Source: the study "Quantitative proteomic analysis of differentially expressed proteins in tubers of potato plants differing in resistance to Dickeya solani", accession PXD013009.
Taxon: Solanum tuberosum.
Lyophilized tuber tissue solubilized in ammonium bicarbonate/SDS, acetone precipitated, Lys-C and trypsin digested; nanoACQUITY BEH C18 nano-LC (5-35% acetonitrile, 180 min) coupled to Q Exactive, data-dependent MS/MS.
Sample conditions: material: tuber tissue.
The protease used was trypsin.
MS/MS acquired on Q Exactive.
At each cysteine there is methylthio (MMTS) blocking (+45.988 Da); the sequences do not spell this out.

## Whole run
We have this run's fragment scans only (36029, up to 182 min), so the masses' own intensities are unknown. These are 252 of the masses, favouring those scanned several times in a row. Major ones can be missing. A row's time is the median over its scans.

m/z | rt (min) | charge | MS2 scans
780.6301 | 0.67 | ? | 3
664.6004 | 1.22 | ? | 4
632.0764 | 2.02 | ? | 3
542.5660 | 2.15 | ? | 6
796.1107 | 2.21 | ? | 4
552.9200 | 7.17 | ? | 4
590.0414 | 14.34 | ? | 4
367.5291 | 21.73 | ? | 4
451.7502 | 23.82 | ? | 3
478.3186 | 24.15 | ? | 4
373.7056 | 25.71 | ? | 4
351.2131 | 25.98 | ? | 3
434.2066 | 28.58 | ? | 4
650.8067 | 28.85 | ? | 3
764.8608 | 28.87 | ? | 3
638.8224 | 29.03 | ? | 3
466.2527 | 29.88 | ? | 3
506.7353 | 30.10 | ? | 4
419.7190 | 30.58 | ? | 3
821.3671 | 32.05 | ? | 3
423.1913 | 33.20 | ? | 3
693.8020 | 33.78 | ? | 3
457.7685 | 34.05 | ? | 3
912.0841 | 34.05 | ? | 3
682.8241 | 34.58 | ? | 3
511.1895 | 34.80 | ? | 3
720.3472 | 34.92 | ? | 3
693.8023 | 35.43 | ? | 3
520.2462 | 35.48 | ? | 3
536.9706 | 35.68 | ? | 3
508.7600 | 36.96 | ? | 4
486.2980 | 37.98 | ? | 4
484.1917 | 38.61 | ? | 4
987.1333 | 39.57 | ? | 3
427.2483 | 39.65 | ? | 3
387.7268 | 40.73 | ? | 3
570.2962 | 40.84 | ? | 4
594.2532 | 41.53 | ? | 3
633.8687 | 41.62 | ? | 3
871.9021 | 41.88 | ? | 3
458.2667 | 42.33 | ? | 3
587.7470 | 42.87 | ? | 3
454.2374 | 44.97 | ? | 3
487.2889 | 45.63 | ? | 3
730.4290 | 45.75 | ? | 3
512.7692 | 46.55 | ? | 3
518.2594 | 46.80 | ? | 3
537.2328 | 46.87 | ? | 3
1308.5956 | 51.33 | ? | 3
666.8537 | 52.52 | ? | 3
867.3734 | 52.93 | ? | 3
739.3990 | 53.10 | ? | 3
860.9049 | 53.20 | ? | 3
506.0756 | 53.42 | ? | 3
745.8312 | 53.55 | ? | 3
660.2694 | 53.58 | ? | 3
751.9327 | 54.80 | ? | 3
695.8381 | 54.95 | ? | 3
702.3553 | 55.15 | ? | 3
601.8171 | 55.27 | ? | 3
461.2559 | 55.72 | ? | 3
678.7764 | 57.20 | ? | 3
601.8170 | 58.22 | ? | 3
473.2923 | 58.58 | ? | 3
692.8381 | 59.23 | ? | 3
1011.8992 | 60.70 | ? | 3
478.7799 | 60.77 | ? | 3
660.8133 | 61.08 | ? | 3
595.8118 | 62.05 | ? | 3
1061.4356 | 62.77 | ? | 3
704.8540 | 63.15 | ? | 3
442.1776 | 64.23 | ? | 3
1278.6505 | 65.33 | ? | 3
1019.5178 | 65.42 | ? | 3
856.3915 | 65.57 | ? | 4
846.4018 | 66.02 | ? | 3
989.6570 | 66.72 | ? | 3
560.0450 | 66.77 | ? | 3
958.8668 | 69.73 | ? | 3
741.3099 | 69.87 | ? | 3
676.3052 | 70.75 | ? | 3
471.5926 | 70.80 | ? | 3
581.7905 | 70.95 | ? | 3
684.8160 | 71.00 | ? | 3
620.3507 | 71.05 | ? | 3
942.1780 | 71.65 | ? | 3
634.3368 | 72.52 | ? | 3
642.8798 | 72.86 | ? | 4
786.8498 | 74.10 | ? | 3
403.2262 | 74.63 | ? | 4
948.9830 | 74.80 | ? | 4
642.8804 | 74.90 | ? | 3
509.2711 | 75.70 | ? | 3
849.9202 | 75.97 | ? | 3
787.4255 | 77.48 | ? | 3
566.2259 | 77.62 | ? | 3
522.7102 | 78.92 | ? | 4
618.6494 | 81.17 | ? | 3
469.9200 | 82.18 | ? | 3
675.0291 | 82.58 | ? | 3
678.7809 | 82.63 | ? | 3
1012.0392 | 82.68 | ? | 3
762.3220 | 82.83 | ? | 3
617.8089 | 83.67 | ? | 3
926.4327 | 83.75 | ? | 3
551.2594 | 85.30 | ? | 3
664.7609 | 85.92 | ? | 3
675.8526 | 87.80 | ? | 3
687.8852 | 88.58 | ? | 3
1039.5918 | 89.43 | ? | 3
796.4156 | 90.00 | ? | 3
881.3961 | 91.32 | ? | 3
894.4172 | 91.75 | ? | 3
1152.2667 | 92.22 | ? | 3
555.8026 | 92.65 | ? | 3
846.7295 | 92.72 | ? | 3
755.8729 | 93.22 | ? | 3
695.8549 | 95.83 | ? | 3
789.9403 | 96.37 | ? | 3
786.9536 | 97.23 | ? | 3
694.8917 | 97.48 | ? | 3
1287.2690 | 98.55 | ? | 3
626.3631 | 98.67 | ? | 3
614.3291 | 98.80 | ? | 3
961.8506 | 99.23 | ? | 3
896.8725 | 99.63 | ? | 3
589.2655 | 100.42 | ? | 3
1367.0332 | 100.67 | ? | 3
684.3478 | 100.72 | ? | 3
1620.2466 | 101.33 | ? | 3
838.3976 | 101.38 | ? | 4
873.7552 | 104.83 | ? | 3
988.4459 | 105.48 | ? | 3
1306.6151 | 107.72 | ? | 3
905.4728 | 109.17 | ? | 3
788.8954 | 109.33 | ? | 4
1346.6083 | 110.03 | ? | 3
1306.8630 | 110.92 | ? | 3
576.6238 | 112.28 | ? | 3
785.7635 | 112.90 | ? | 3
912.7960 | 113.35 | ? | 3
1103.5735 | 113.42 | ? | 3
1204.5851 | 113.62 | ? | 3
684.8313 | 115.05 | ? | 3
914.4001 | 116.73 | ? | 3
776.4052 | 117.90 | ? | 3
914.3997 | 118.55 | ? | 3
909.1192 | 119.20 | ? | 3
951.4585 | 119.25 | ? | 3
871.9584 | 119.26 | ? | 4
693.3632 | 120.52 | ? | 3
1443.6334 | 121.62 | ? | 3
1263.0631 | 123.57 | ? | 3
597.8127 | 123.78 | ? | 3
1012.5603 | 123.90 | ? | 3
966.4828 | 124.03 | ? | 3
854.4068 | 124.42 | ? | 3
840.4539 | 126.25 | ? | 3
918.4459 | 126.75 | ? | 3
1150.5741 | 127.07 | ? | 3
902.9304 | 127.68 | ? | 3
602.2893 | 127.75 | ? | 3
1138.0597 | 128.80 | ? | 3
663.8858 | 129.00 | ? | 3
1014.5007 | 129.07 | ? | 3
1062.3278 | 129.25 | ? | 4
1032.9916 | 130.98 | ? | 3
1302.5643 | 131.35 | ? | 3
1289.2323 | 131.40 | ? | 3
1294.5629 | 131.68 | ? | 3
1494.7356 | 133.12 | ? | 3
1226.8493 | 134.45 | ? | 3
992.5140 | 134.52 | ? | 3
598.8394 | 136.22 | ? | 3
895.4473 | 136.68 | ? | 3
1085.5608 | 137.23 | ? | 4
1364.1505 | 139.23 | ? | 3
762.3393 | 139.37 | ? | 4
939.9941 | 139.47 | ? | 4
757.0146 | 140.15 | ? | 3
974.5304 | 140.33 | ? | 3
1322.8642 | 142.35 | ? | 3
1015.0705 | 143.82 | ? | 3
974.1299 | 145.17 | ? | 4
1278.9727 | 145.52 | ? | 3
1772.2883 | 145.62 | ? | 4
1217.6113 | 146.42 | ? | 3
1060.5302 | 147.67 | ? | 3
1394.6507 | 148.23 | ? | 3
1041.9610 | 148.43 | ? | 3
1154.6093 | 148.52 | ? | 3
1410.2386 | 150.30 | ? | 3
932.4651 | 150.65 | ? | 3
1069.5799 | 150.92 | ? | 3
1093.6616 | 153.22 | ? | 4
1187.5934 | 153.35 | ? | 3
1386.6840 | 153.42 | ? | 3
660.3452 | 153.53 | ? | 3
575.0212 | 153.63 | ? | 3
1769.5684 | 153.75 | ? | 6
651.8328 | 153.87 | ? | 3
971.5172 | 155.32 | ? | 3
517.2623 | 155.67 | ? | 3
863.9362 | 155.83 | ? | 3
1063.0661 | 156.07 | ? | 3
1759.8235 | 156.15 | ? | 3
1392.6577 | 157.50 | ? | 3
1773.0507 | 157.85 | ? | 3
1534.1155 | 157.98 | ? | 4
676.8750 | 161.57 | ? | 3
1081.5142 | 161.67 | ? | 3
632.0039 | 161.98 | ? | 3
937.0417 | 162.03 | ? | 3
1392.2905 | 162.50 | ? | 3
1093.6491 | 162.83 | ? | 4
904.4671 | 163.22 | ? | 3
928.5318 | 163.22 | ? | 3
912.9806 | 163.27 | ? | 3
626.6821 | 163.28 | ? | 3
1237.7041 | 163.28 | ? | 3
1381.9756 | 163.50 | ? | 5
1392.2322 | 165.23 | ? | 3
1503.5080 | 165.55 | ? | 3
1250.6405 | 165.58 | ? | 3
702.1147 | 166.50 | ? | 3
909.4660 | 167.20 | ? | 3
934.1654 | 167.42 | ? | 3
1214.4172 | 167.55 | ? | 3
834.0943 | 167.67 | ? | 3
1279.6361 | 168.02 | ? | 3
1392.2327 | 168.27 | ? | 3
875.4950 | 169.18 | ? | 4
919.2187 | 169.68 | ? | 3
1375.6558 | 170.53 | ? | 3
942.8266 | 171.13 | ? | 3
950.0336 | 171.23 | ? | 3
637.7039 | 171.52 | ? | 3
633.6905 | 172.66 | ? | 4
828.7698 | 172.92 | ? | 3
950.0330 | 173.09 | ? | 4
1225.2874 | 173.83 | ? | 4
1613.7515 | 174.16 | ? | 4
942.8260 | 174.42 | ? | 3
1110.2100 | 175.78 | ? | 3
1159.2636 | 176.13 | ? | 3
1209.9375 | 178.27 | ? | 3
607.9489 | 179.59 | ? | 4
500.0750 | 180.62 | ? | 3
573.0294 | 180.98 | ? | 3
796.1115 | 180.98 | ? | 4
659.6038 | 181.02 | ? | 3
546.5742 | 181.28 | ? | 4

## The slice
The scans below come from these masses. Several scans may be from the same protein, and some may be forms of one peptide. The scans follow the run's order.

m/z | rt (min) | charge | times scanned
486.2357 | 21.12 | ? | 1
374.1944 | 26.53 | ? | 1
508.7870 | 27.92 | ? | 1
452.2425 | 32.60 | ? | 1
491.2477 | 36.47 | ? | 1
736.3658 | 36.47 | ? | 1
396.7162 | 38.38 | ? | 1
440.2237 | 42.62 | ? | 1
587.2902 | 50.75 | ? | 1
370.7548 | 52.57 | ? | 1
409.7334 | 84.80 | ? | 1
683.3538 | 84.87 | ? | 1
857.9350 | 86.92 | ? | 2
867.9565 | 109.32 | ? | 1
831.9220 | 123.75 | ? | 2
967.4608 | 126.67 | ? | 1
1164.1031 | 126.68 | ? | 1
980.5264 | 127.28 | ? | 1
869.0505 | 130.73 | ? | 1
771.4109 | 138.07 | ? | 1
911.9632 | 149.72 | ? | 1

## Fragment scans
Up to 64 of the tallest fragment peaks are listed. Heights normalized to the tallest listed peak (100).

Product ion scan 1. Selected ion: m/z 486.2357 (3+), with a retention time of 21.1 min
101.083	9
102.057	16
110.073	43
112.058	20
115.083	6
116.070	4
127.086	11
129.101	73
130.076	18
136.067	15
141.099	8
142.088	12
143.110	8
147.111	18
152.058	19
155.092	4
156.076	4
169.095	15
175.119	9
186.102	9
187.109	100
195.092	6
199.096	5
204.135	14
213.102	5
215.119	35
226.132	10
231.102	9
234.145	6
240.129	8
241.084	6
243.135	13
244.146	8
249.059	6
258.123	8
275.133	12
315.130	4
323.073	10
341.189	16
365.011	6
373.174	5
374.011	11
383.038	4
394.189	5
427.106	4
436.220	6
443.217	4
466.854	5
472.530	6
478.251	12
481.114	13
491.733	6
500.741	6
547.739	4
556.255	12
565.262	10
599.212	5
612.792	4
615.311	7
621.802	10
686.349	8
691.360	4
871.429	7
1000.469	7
Proposed sequence: DVIEEGQAHHHGK
Match probability: 99%
Peak annotations: 147.111 = y1 | 204.135 = y2 | 341.189 = y3 | 478.251 = y4 | 615.311 = y5 | 686.349 = y6 | 871.429 = y8 | 436.220 = y8 2+ | 1000.469 = y9 | 500.741 = y9 2+ | 565.262 = y10 2+ | 621.802 = y11 2+ | 129.101 = y1-H2O | 491.733 = y9-H2O 2+ | 556.255 = y10-H2O 2+ | 612.792 = y11-H2O 2+ | 187.109 = a2 | 315.130 = internal EGQ | 110.073 = Imm-H

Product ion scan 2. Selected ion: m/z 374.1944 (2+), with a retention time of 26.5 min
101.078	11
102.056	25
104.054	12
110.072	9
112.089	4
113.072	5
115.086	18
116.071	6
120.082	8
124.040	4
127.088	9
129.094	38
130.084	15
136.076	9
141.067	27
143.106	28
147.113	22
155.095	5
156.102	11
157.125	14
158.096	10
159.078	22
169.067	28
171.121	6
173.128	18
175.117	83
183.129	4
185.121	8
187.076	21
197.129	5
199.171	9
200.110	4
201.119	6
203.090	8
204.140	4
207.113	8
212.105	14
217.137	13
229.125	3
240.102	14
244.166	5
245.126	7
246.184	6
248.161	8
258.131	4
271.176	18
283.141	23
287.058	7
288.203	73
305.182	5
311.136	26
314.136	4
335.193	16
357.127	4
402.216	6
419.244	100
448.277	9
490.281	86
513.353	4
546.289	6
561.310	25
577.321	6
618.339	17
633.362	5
Proposed sequence: EGAAMIR
Match probability: 99%
Peak annotations: 175.117 = y1 | 288.203 = y2 | 419.244 = y3 | 490.281 = y4 | 618.339 = y6 | 271.176 = y2-NH3 | 402.216 = y3-NH3 | 311.136 = b4-H2O | 102.056 = a1 | 159.078 = a2 | 104.054 = Imm-M

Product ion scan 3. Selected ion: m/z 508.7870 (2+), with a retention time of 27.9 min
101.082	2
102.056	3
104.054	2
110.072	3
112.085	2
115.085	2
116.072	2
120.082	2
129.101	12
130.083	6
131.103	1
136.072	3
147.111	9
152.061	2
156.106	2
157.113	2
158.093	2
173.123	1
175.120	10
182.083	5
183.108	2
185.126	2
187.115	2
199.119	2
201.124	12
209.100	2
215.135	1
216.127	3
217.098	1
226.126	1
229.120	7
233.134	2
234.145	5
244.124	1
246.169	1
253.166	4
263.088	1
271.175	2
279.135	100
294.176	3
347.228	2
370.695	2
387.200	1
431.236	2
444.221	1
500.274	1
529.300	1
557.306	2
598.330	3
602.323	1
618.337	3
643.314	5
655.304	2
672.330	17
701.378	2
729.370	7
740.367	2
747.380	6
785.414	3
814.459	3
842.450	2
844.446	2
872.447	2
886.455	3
Proposed sequence: IREGAAMIR
Match probability: 99%
Peak annotations: 175.120 = y1 | 618.337 = y6 | 747.380 = y7 | 598.330 = b6 | 729.370 = b7 | 842.450 = b8 | 158.093 = y1-NH3 | 271.175 = y2-NH3 | 886.455 = y8-NH3 | 253.166 = b2-NH3 | 701.378 = a7 | 814.459 = a8 | 500.274 = p-NH3 2+ | 104.054 = Imm-M

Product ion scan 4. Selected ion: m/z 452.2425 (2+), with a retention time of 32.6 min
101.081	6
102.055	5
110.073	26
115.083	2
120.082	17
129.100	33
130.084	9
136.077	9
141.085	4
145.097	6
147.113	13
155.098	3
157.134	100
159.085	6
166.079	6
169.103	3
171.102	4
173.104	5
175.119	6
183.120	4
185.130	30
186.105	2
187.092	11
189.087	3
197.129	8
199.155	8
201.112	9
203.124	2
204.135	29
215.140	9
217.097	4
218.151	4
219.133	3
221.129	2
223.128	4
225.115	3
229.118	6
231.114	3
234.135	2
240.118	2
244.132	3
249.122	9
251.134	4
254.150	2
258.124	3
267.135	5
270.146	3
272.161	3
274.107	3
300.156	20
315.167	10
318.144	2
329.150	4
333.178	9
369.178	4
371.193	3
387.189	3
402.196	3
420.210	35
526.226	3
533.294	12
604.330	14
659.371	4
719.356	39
Proposed sequence: ALDAISEGK
Match probability: 99%
Peak annotations: 147.113 = y1 | 204.135 = y2 | 333.178 = y3 | 420.210 = y4 | 533.294 = y5 | 604.330 = y6 | 719.356 = y7 | 185.130 = b2 | 300.156 = b3 | 371.193 = b4 | 130.084 = y1-NH3 | 315.167 = y3-H2O | 402.196 = y4-H2O | 157.134 = a2 | 272.161 = a3 | 229.118 = internal LD | 387.189 = internal DAIS | 102.055 = Imm-E

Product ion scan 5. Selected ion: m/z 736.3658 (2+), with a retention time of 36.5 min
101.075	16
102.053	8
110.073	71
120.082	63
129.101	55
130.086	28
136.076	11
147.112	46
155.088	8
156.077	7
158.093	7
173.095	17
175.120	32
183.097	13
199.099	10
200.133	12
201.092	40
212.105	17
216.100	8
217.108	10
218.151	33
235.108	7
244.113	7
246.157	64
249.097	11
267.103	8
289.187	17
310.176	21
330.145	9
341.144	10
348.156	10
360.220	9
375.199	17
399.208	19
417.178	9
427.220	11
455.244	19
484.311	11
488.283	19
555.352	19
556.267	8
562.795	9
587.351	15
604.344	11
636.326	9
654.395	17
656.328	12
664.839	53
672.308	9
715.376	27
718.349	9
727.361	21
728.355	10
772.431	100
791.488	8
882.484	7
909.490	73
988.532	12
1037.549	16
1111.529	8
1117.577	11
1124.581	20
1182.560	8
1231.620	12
Proposed sequence: EAFSQHGQVIEAR
Match probability: 99%
Peak annotations: 175.120 = y1 | 246.157 = y2 | 375.199 = y3 | 488.283 = y4 | 587.351 = y5 | 772.431 = y7 | 909.490 = y8 | 1037.549 = y9 | 1124.581 = y10 | 562.795 = y10 2+ | 636.326 = y11 2+ | 348.156 = b3 | 158.093 = y1-NH3 | 330.145 = b3-H2O | 417.178 = b4-H2O | 102.053 = a1 | 173.095 = a2 | 727.361 = p-H2O 2+ | 216.100 = internal SQ | 235.108 = internal FS | 110.073 = Imm-H | 120.082 = Imm-F

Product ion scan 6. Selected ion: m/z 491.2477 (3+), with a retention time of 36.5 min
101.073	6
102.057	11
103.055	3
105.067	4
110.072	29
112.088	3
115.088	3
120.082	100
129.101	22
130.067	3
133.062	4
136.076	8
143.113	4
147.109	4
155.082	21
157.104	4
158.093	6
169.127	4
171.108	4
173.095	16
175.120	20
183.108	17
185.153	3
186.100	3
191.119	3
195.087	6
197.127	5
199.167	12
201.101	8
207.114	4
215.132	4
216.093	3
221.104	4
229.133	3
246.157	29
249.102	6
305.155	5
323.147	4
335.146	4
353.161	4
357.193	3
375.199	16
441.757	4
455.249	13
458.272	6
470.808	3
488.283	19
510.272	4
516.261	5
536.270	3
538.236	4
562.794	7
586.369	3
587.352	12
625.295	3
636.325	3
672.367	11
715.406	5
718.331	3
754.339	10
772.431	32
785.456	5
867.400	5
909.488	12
The same neutral mass as scan 5, in a different charge state and at about the same time. The peaks in common include scan 5's y2, y3, y4, y5, y7, y8, y10 2+ and y11 2+.
Proposed sequence: EAFSQHGQVIEAR
Match probability: 99%
Peak annotations: 175.120 = y1 | 246.157 = y2 | 375.199 = y3 | 488.283 = y4 | 587.352 = y5 | 715.406 = y6 | 772.431 = y7 | 909.488 = y8 | 455.249 = y8 2+ | 562.794 = y10 2+ | 636.325 = y11 2+ | 158.093 = y1-NH3 | 510.272 = y9-H2O 2+ | 102.057 = a1 | 173.095 = a2 | 195.087 = internal HG | 323.147 = internal QHG | 110.072 = Imm-H | 112.088 = Imm-R-NH3 | 120.082 = Imm-F

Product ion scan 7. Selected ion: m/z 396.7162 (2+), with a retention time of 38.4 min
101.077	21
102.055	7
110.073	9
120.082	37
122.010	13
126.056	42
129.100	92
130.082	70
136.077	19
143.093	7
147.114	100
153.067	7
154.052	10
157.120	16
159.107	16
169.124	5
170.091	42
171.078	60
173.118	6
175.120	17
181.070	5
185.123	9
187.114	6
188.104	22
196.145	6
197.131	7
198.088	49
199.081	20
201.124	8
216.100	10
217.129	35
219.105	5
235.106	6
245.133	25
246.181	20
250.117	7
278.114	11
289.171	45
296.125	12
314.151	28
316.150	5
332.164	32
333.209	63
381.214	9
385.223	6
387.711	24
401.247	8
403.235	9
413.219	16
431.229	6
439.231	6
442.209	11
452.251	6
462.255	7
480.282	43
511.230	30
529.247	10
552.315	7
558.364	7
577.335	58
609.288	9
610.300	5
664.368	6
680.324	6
Proposed sequence: QSPFSVK
Match probability: 99%
Peak annotations: 147.114 = y1 | 246.181 = y2 | 480.282 = y4 | 577.335 = y5 | 289.171 = y5 2+ | 664.368 = y6 | 216.100 = b2 | 198.088 = b2-H2O | 296.125 = b3-NH3 | 442.209 = b4-H2O | 188.104 = a2 | 387.711 = p-H2O 2+ | 314.151 = internal SPF-H2O | 332.164 = internal SPF | 431.229 = internal PFSV | 120.082 = Imm-F

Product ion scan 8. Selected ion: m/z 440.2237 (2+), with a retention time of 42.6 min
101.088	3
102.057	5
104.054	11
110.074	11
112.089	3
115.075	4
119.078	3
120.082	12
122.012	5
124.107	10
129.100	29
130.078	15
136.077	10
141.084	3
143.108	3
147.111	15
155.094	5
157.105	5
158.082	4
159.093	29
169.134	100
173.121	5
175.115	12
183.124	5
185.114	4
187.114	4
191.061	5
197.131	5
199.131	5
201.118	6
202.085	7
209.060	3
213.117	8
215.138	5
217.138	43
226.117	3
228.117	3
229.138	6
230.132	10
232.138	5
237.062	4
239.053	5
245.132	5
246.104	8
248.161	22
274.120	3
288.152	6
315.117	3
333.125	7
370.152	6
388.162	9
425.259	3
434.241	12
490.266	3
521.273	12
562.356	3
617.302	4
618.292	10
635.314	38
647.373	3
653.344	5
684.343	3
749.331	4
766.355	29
Proposed sequence: LMNSWTK
Match probability: 99%
Peak annotations: 147.111 = y1 | 248.161 = y2 | 434.241 = y3 | 521.273 = y4 | 635.314 = y5 | 766.355 = y6 | 245.132 = b2 | 617.302 = y5-H2O | 618.292 = y5-NH3 | 749.331 = y6-NH3 | 217.138 = a2 | 333.125 = internal MNS | 370.152 = internal NSW-H2O | 388.162 = internal NSW | 104.054 = Imm-M | 159.093 = Imm-W

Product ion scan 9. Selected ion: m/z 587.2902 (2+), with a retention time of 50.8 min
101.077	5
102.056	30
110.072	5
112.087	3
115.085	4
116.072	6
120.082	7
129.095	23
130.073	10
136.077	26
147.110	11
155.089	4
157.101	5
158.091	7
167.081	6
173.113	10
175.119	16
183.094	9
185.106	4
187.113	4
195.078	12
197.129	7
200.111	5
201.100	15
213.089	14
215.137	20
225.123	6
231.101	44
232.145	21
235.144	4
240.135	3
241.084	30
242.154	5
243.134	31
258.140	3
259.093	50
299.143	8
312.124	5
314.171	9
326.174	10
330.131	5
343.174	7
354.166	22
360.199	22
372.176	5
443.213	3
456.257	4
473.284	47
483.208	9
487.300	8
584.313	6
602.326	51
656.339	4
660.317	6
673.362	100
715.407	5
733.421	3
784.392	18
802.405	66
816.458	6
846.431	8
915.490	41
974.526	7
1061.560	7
Proposed sequence: EELEAELQGR
Match probability: 99%
Peak annotations: 175.119 = y1 | 360.199 = y3 | 473.284 = y4 | 602.326 = y5 | 673.362 = y6 | 802.405 = y7 | 915.490 = y8 | 259.093 = b2 | 372.176 = b3 | 158.091 = y1-NH3 | 343.174 = y3-NH3 | 456.257 = y4-NH3 | 584.313 = y5-H2O | 656.339 = y6-NH3 | 784.392 = y7-H2O | 241.084 = b2-H2O | 354.166 = b3-H2O | 483.208 = b4-H2O | 102.056 = a1 | 215.137 = internal EL-CO | 225.123 = internal EL-H2O | 243.134 = internal EL | 314.171 = internal LEA | 330.131 = internal EAE | 443.213 = internal ELEA | 112.087 = Imm-R-NH3

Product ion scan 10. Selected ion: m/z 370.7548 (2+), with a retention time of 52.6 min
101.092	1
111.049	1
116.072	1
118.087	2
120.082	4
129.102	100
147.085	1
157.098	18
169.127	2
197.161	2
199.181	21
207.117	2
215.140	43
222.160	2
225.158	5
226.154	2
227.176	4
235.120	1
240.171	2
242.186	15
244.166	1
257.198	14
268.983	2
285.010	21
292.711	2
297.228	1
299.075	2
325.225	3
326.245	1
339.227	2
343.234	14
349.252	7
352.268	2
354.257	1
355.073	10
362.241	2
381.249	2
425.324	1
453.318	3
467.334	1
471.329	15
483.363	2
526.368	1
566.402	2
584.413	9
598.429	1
Proposed sequence: VGLKPVK
Match probability: 80%
Peak annotations: 343.234 = y3 | 471.329 = y4 | 584.413 = y5 | 292.711 = y5 2+ | 157.098 = b2 | 325.225 = y3-H2O | 453.318 = y4-H2O | 381.249 = b4-NH3 | 129.102 = a2 | 242.186 = a3 | 362.241 = p-NH3 2+ | 226.154 = internal KP

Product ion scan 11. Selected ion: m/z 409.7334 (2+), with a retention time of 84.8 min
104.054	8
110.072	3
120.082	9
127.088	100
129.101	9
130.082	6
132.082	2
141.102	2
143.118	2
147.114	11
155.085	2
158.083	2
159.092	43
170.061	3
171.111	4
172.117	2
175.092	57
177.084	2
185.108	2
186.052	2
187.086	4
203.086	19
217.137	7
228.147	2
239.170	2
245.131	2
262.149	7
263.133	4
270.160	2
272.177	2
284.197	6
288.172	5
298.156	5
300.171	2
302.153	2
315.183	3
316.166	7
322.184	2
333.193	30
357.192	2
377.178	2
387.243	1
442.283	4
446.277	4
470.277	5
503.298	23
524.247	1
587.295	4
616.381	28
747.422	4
Proposed sequence: AMLGLWK
Match probability: 99%
Peak annotations: 147.114 = y1 | 333.193 = y2 | 446.277 = y3 | 503.298 = y4 | 616.381 = y5 | 747.422 = y6 | 203.086 = b2 | 316.166 = b3 | 129.101 = y1-H2O | 315.183 = y2-H2O | 298.156 = b3-H2O | 175.092 = a2 | 288.172 = a3 | 143.118 = internal LG-CO | 171.111 = internal LG | 217.137 = internal ML-CO | 245.131 = internal ML | 272.177 = internal LW-CO | 284.197 = internal LGL | 300.171 = internal LW | 302.153 = internal MLG | 357.192 = internal GLW | 470.277 = internal LGLW | 104.054 = Imm-M | 159.092 = Imm-W

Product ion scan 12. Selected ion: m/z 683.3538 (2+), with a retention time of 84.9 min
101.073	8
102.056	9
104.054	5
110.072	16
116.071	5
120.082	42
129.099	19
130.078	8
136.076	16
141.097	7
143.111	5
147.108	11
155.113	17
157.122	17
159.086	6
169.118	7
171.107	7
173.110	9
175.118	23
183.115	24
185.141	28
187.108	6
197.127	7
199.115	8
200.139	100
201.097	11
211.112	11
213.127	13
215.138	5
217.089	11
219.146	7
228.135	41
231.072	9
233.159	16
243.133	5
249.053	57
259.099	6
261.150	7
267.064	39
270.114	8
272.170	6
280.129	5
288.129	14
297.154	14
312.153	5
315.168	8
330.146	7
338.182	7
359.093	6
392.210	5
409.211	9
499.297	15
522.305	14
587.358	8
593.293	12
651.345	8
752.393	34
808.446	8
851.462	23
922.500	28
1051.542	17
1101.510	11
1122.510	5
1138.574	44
Proposed sequence: NLSEAVTELAYR
Match probability: 99%
Peak annotations: 175.118 = y1 | 338.182 = y2 | 522.305 = y4 | 651.345 = y5 | 752.393 = y6 | 851.462 = y7 | 922.500 = y8 | 1051.542 = y9 | 1138.574 = y10 | 228.135 = b2 | 315.168 = b3 | 297.154 = b3-H2O | 200.139 = a2 | 102.056 = Imm-E | 136.076 = Imm-Y

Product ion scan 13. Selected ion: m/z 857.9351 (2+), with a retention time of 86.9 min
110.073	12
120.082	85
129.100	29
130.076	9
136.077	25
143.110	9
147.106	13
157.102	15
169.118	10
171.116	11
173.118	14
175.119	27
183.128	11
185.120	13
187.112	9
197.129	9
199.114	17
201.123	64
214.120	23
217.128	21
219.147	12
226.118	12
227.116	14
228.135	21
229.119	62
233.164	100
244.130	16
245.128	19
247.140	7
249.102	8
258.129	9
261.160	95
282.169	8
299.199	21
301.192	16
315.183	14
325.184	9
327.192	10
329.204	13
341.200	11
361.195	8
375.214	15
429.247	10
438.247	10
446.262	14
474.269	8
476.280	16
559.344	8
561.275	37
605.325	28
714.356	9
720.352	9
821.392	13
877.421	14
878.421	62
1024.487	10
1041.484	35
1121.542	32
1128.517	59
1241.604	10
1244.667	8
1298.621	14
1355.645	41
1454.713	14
Proposed sequence: LFVGGLSYGTDETSLR
Match probability: 99%
Peak annotations: 175.119 = y1 | 476.280 = y4 | 605.325 = y5 | 720.352 = y6 | 821.392 = y7 | 878.421 = y8 | 1041.484 = y9 | 1128.517 = y10 | 1241.604 = y11 | 1298.621 = y12 | 1355.645 = y13 | 1454.713 = y14 | 261.160 = b2 | 474.269 = b5 | 233.164 = a2 | 201.123 = internal LS | 214.120 = internal VGG | 228.135 = internal GGL | 120.082 = Imm-F | 136.077 = Imm-Y

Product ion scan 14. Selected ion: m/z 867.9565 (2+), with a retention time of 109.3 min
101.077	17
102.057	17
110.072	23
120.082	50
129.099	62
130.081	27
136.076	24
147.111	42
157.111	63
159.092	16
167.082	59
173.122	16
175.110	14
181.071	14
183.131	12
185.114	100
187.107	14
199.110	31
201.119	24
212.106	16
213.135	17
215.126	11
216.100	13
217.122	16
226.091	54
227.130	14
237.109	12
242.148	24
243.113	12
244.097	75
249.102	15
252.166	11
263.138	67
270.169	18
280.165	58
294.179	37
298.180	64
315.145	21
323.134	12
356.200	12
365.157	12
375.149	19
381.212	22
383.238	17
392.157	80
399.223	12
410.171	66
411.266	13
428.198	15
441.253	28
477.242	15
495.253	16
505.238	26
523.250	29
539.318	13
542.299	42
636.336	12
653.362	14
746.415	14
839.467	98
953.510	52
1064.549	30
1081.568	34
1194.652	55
Proposed sequence: ENPSILQNPSLTFFK
Match probability: 99%
Peak annotations: 147.111 = y1 | 294.179 = y2 | 441.253 = y3 | 542.299 = y4 | 839.467 = y7 | 953.510 = y8 | 1081.568 = y9 | 1194.652 = y10 | 746.415 = y13 2+ | 1064.549 = y9-NH3 | 323.134 = b3-H2O | 410.171 = b4-H2O | 523.250 = b5-H2O | 636.336 = b6-H2O | 102.057 = a1 | 216.100 = a2 | 399.223 = internal PSLT | 539.318 = internal PSILQ | 653.362 = internal PSILQN | 120.082 = Imm-F

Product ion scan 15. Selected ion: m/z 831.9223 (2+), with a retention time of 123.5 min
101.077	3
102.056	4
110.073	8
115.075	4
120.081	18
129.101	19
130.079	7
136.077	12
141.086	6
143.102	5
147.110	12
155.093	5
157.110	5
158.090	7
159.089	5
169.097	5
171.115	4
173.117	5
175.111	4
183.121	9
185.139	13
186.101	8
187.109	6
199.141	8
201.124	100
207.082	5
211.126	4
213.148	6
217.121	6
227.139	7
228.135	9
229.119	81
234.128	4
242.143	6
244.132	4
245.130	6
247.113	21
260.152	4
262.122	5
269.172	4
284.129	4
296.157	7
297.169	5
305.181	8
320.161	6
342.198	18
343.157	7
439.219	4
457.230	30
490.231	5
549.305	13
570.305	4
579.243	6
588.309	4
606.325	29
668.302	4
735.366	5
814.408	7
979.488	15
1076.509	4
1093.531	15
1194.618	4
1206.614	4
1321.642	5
Proposed sequence: DILDINFPEGPFGTK
Match probability: 99%
Peak annotations: 147.110 = y1 | 305.181 = y3 | 549.305 = y5 | 606.325 = y6 | 735.366 = y7 | 979.488 = y9 | 1093.531 = y10 | 1206.614 = y11 | 1321.642 = y12 | 229.119 = b2 | 342.198 = b3 | 457.230 = b4 | 570.305 = b5 | 129.101 = y1-H2O | 588.309 = y6-H2O | 1076.509 = y10-NH3 | 439.219 = b4-H2O | 814.408 = b7-NH3 | 201.124 = a2 | 228.135 = internal IN | 245.130 = internal FP | 490.231 = internal DINF | 102.056 = Imm-E | 120.081 = Imm-F

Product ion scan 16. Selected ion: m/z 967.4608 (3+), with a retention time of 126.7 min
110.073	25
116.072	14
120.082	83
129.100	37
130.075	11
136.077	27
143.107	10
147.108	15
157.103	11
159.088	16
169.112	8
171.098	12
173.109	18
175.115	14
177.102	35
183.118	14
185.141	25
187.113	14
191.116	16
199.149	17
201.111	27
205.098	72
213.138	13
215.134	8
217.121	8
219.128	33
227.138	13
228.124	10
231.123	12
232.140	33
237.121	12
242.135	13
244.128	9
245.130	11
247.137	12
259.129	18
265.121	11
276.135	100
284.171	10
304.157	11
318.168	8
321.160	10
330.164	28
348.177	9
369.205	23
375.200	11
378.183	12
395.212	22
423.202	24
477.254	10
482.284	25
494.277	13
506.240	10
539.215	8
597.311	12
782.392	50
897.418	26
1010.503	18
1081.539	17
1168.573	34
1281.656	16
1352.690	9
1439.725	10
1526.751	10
Proposed sequence: GFAFVTYTSAEEASSALSALDGQDLHGR
Match probability: 99%
Peak annotations: 232.140 = y2 | 482.284 = y4 | 597.311 = y5 | 782.392 = y7 | 897.418 = y8 | 1010.503 = y9 | 1081.539 = y10 | 1168.573 = y11 | 1281.656 = y12 | 1352.690 = y13 | 1439.725 = y14 | 1526.751 = y15 | 205.098 = b2 | 276.135 = b3 | 423.202 = b4 | 177.102 = a2 | 395.212 = a4 | 237.121 = internal TY-CO | 265.121 = internal TY | 110.073 = Imm-H | 120.082 = Imm-F | 136.077 = Imm-Y

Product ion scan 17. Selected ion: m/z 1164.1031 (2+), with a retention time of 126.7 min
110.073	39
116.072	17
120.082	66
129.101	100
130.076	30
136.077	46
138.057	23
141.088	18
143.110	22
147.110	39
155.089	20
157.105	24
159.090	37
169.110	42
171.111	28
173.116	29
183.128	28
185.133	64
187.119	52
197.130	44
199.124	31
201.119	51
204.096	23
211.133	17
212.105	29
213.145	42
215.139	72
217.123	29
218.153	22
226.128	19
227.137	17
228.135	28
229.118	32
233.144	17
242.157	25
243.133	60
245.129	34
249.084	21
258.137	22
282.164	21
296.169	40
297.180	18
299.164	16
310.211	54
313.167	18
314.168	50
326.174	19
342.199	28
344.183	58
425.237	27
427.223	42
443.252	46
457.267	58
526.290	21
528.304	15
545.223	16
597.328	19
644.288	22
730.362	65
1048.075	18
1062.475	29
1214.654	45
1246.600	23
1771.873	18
Proposed sequence: ITLEVPSELVALSNMPVEEEK
Match probability: 90%
Peak annotations: 730.362 = y6 | 1062.475 = y9 | 1246.600 = y11 | 1771.873 = y16 | 215.139 = b2 | 457.267 = b4 | 129.101 = y1-H2O | 197.130 = b2-H2O | 310.211 = b3-H2O

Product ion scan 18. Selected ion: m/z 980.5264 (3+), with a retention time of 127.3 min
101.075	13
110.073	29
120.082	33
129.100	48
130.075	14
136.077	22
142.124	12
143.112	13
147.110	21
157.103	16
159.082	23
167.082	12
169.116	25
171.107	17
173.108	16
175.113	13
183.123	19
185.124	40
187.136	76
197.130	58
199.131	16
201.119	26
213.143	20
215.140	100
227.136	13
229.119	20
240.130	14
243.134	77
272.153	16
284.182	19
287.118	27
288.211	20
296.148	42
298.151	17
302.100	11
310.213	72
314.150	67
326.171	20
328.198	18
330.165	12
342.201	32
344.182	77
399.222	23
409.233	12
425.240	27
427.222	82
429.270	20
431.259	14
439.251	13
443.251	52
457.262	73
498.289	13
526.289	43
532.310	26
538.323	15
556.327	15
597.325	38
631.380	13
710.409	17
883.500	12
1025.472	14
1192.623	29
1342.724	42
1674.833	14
Compared with scan 17, the neutral mass is about 612.37 Da heavier. Shared peaks include that scan's b2 and b4. Moved by the same mass: that scan's y6 to 1342.724 (y12 here), y9 to 1674.833 (y15 here).
Proposed sequence: ITLEVPSELVALSNMPVEEEKVTGNLK
Match probability: 90%
Peak annotations: 431.259 = y4 | 532.310 = y5 | 631.380 = y6 | 1342.724 = y12 | 1674.833 = y15 | 1192.623 = y22 2+ | 215.140 = b2 | 457.262 = b4 | 556.327 = b5 | 197.130 = b2-H2O | 310.213 = b3-H2O | 439.251 = b4-H2O | 538.323 = b5-H2O | 429.270 = a4 | 326.171 = internal EVP | 330.165 = internal SEL | 342.201 = internal LEV | 344.182 = internal TLE | 427.222 = internal PSEL | 443.251 = internal TLEV | 526.289 = internal PSELV | 597.325 = internal PSELVA

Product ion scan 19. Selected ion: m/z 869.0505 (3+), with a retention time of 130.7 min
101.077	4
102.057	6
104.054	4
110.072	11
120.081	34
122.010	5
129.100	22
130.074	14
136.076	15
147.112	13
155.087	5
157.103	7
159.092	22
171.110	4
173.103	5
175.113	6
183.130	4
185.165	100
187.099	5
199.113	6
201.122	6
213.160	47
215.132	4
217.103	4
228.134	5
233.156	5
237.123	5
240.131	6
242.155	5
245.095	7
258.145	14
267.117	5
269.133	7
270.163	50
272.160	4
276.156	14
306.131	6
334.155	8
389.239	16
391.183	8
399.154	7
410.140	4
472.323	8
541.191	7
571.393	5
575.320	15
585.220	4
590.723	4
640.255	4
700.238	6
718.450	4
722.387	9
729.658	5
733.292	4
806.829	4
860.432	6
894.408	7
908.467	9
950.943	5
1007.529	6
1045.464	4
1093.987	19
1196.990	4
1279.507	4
Proposed sequence: IVGCPGDEGEDEHDVVWFWLEK
Match probability: 90%
Peak annotations: 147.112 = y1 | 276.156 = y2 | 389.239 = y3 | 575.320 = y4 | 722.387 = y5 | 908.467 = y6 | 1007.529 = y7 | 1045.464 = y17 2+ | 1093.987 = y18 2+ | 1196.990 = y20 2+ | 213.160 = b2 | 258.145 = y2-H2O | 185.165 = a2 | 334.155 = internal WF | 102.057 = Imm-E | 110.072 = Imm-H | 120.081 = Imm-F | 159.092 = Imm-W

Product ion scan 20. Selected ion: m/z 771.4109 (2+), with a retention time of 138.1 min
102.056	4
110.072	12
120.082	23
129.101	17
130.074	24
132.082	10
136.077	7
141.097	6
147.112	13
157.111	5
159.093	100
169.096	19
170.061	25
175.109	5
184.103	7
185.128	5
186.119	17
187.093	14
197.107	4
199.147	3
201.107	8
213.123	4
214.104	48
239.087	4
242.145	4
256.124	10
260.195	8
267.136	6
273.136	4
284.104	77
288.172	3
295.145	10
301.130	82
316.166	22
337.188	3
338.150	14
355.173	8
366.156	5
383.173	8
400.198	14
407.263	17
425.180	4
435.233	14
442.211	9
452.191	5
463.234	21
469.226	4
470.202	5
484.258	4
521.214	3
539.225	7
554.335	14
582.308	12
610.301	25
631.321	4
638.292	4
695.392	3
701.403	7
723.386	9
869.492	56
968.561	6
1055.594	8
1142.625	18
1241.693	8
Proposed sequence: WNVSSVPAFFFIK
Match probability: 99%
Peak annotations: 147.112 = y1 | 260.195 = y2 | 407.263 = y3 | 554.335 = y4 | 701.403 = y5 | 869.492 = y7 | 968.561 = y8 | 1055.594 = y9 | 1142.625 = y10 | 1241.693 = y11 | 301.130 = b2 | 400.198 = b3 | 129.101 = y1-H2O | 284.104 = b2-NH3 | 383.173 = b3-NH3 | 470.202 = b4-NH3 | 273.136 = a2 | 169.096 = internal PA | 295.145 = internal FF | 316.166 = internal PAF | 442.211 = internal FFF | 463.234 = internal PAFF | 610.301 = internal PAFFF | 723.386 = internal PAFFFI | 120.082 = Imm-F | 159.093 = Imm-W

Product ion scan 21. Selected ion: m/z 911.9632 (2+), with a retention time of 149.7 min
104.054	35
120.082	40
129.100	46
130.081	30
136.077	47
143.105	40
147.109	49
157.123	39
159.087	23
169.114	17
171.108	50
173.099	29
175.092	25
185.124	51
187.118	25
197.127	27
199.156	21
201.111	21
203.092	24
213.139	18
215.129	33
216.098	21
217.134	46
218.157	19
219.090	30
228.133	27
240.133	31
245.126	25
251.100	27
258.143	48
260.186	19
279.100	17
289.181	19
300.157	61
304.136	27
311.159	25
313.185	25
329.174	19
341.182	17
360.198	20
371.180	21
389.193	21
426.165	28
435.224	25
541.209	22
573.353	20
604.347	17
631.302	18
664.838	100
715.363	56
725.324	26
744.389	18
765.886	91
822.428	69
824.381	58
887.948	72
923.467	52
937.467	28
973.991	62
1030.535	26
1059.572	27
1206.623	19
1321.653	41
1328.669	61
Proposed sequence: VASMIDFDEEIAEILK
Match probability: 90%
Peak annotations: 573.353 = y5 | 1059.572 = y9 | 1206.623 = y10 | 1321.653 = y11 | 258.143 = b3 | 129.100 = y1-H2O | 240.133 = b3-H2O | 371.180 = b4-H2O | 104.054 = Imm-M | 120.082 = Imm-F

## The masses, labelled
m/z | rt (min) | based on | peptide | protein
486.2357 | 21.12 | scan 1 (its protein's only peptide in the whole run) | DVIEEGQAHHHGK | Uncharacterized protein (A0ABQ7WFS4) (rests on one peptide)
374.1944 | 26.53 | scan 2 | EGAAMIR | pyridoxal 5'-phosphate synthase (glutamine hydrolyzing) (M1CZB0)
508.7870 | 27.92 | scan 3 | IREGAAMIR | pyridoxal 5'-phosphate synthase (glutamine hydrolyzing) (M1CZB0)
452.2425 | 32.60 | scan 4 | ALDAISEGK | Thioredoxin domain-containing protein (A0ABQ7VHR8)
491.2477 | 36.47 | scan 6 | EAFSQHGQVIEAR | RRM domain-containing protein (A0ABQ7VNG1)
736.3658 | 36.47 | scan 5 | EAFSQHGQVIEAR | RRM domain-containing protein (A0ABQ7VNG1)
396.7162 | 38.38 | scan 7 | QSPFSVK | pyridoxal 5'-phosphate synthase (glutamine hydrolyzing) (M1CZB0)
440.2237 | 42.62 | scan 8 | LMNSWTK | Aminopeptidase (A0ABQ7U5X0)
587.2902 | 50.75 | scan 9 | EELEAELQGR | Cytochrome c oxidase family protein (M1CSG7)
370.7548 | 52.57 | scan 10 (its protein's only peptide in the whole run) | VGLKPVK (uncertain) | Post-GPI attachment to proteins factor 3 (A0ABQ7VHX5), if the peptide is right (rests on one peptide)
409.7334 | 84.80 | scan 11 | AMLGLWK | Thioredoxin domain-containing protein (A0ABQ7VHR8)
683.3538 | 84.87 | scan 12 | NLSEAVTELAYR | Aminopeptidase (A0ABQ7U5X0)
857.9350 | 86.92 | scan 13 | LFVGGLSYGTDETSLR | RRM domain-containing protein (A0ABQ7VNG1)
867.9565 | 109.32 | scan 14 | ENPSILQNPSLTFFK | Thioredoxin domain-containing protein (A0ABQ7VHR8)
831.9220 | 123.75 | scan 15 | DILDINFPEGPFGTK | Cytochrome c oxidase family protein (M1CSG7)
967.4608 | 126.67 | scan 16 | GFAFVTYTSAEEASSALSALDGQDLHGR | RRM domain-containing protein (A0ABQ7VNG1)
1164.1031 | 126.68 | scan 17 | ITLEVPSELVALSNMPVEEEK | Aminopeptidase (A0ABQ7U5X0)
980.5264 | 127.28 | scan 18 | ITLEVPSELVALSNMPVEEEKVTGNLK | Aminopeptidase (A0ABQ7U5X0)
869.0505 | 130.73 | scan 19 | IVGCPGDEGEDEHDVVWFWLEK | Cytochrome c oxidase family protein (M1CSG7)
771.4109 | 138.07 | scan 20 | WNVSSVPAFFFIK | Thioredoxin domain-containing protein (A0ABQ7VHR8)
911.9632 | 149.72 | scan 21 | VASMIDFDEEIAEILK | Thioredoxin domain-containing protein (A0ABQ7VHR8)

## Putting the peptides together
- Scans 2, 3 and 7: 3 peptides of pyridoxal 5'-phosphate synthase (glutamine hydrolyzing) (LOC102590002, M1CZB0). These scans cover residues 21-27 and 156-164 of its 309 residues.
- Scans 4, 11, 14, 20 and 21: 5 peptides of Thioredoxin domain-containing protein (KY290_019054, A0ABQ7VHR8). These scans cover residues 19-33, 109-117, 181-187, 195-210 and 350-362 of its 387 residues.
- Scans 5, 6, 13 and 16: 3 peptides of RRM domain-containing protein (KY290_014012, A0ABQ7VNG1). These scans cover residues 42-70 and 82-109 of its 251 residues.
- Scans 8, 12, 17 and 18: 4 peptides of Aminopeptidase (KY290_035249, A0ABQ7U5X0). These scans cover residues 162-188, 449-455 and 862-873 of its 875 residues.
- Scans 9, 15 and 19: 3 peptides of Cytochrome c oxidase family protein (LOC102606298, M1CSG7). These scans cover residues 77-101 and 115-136 of its 171 residues.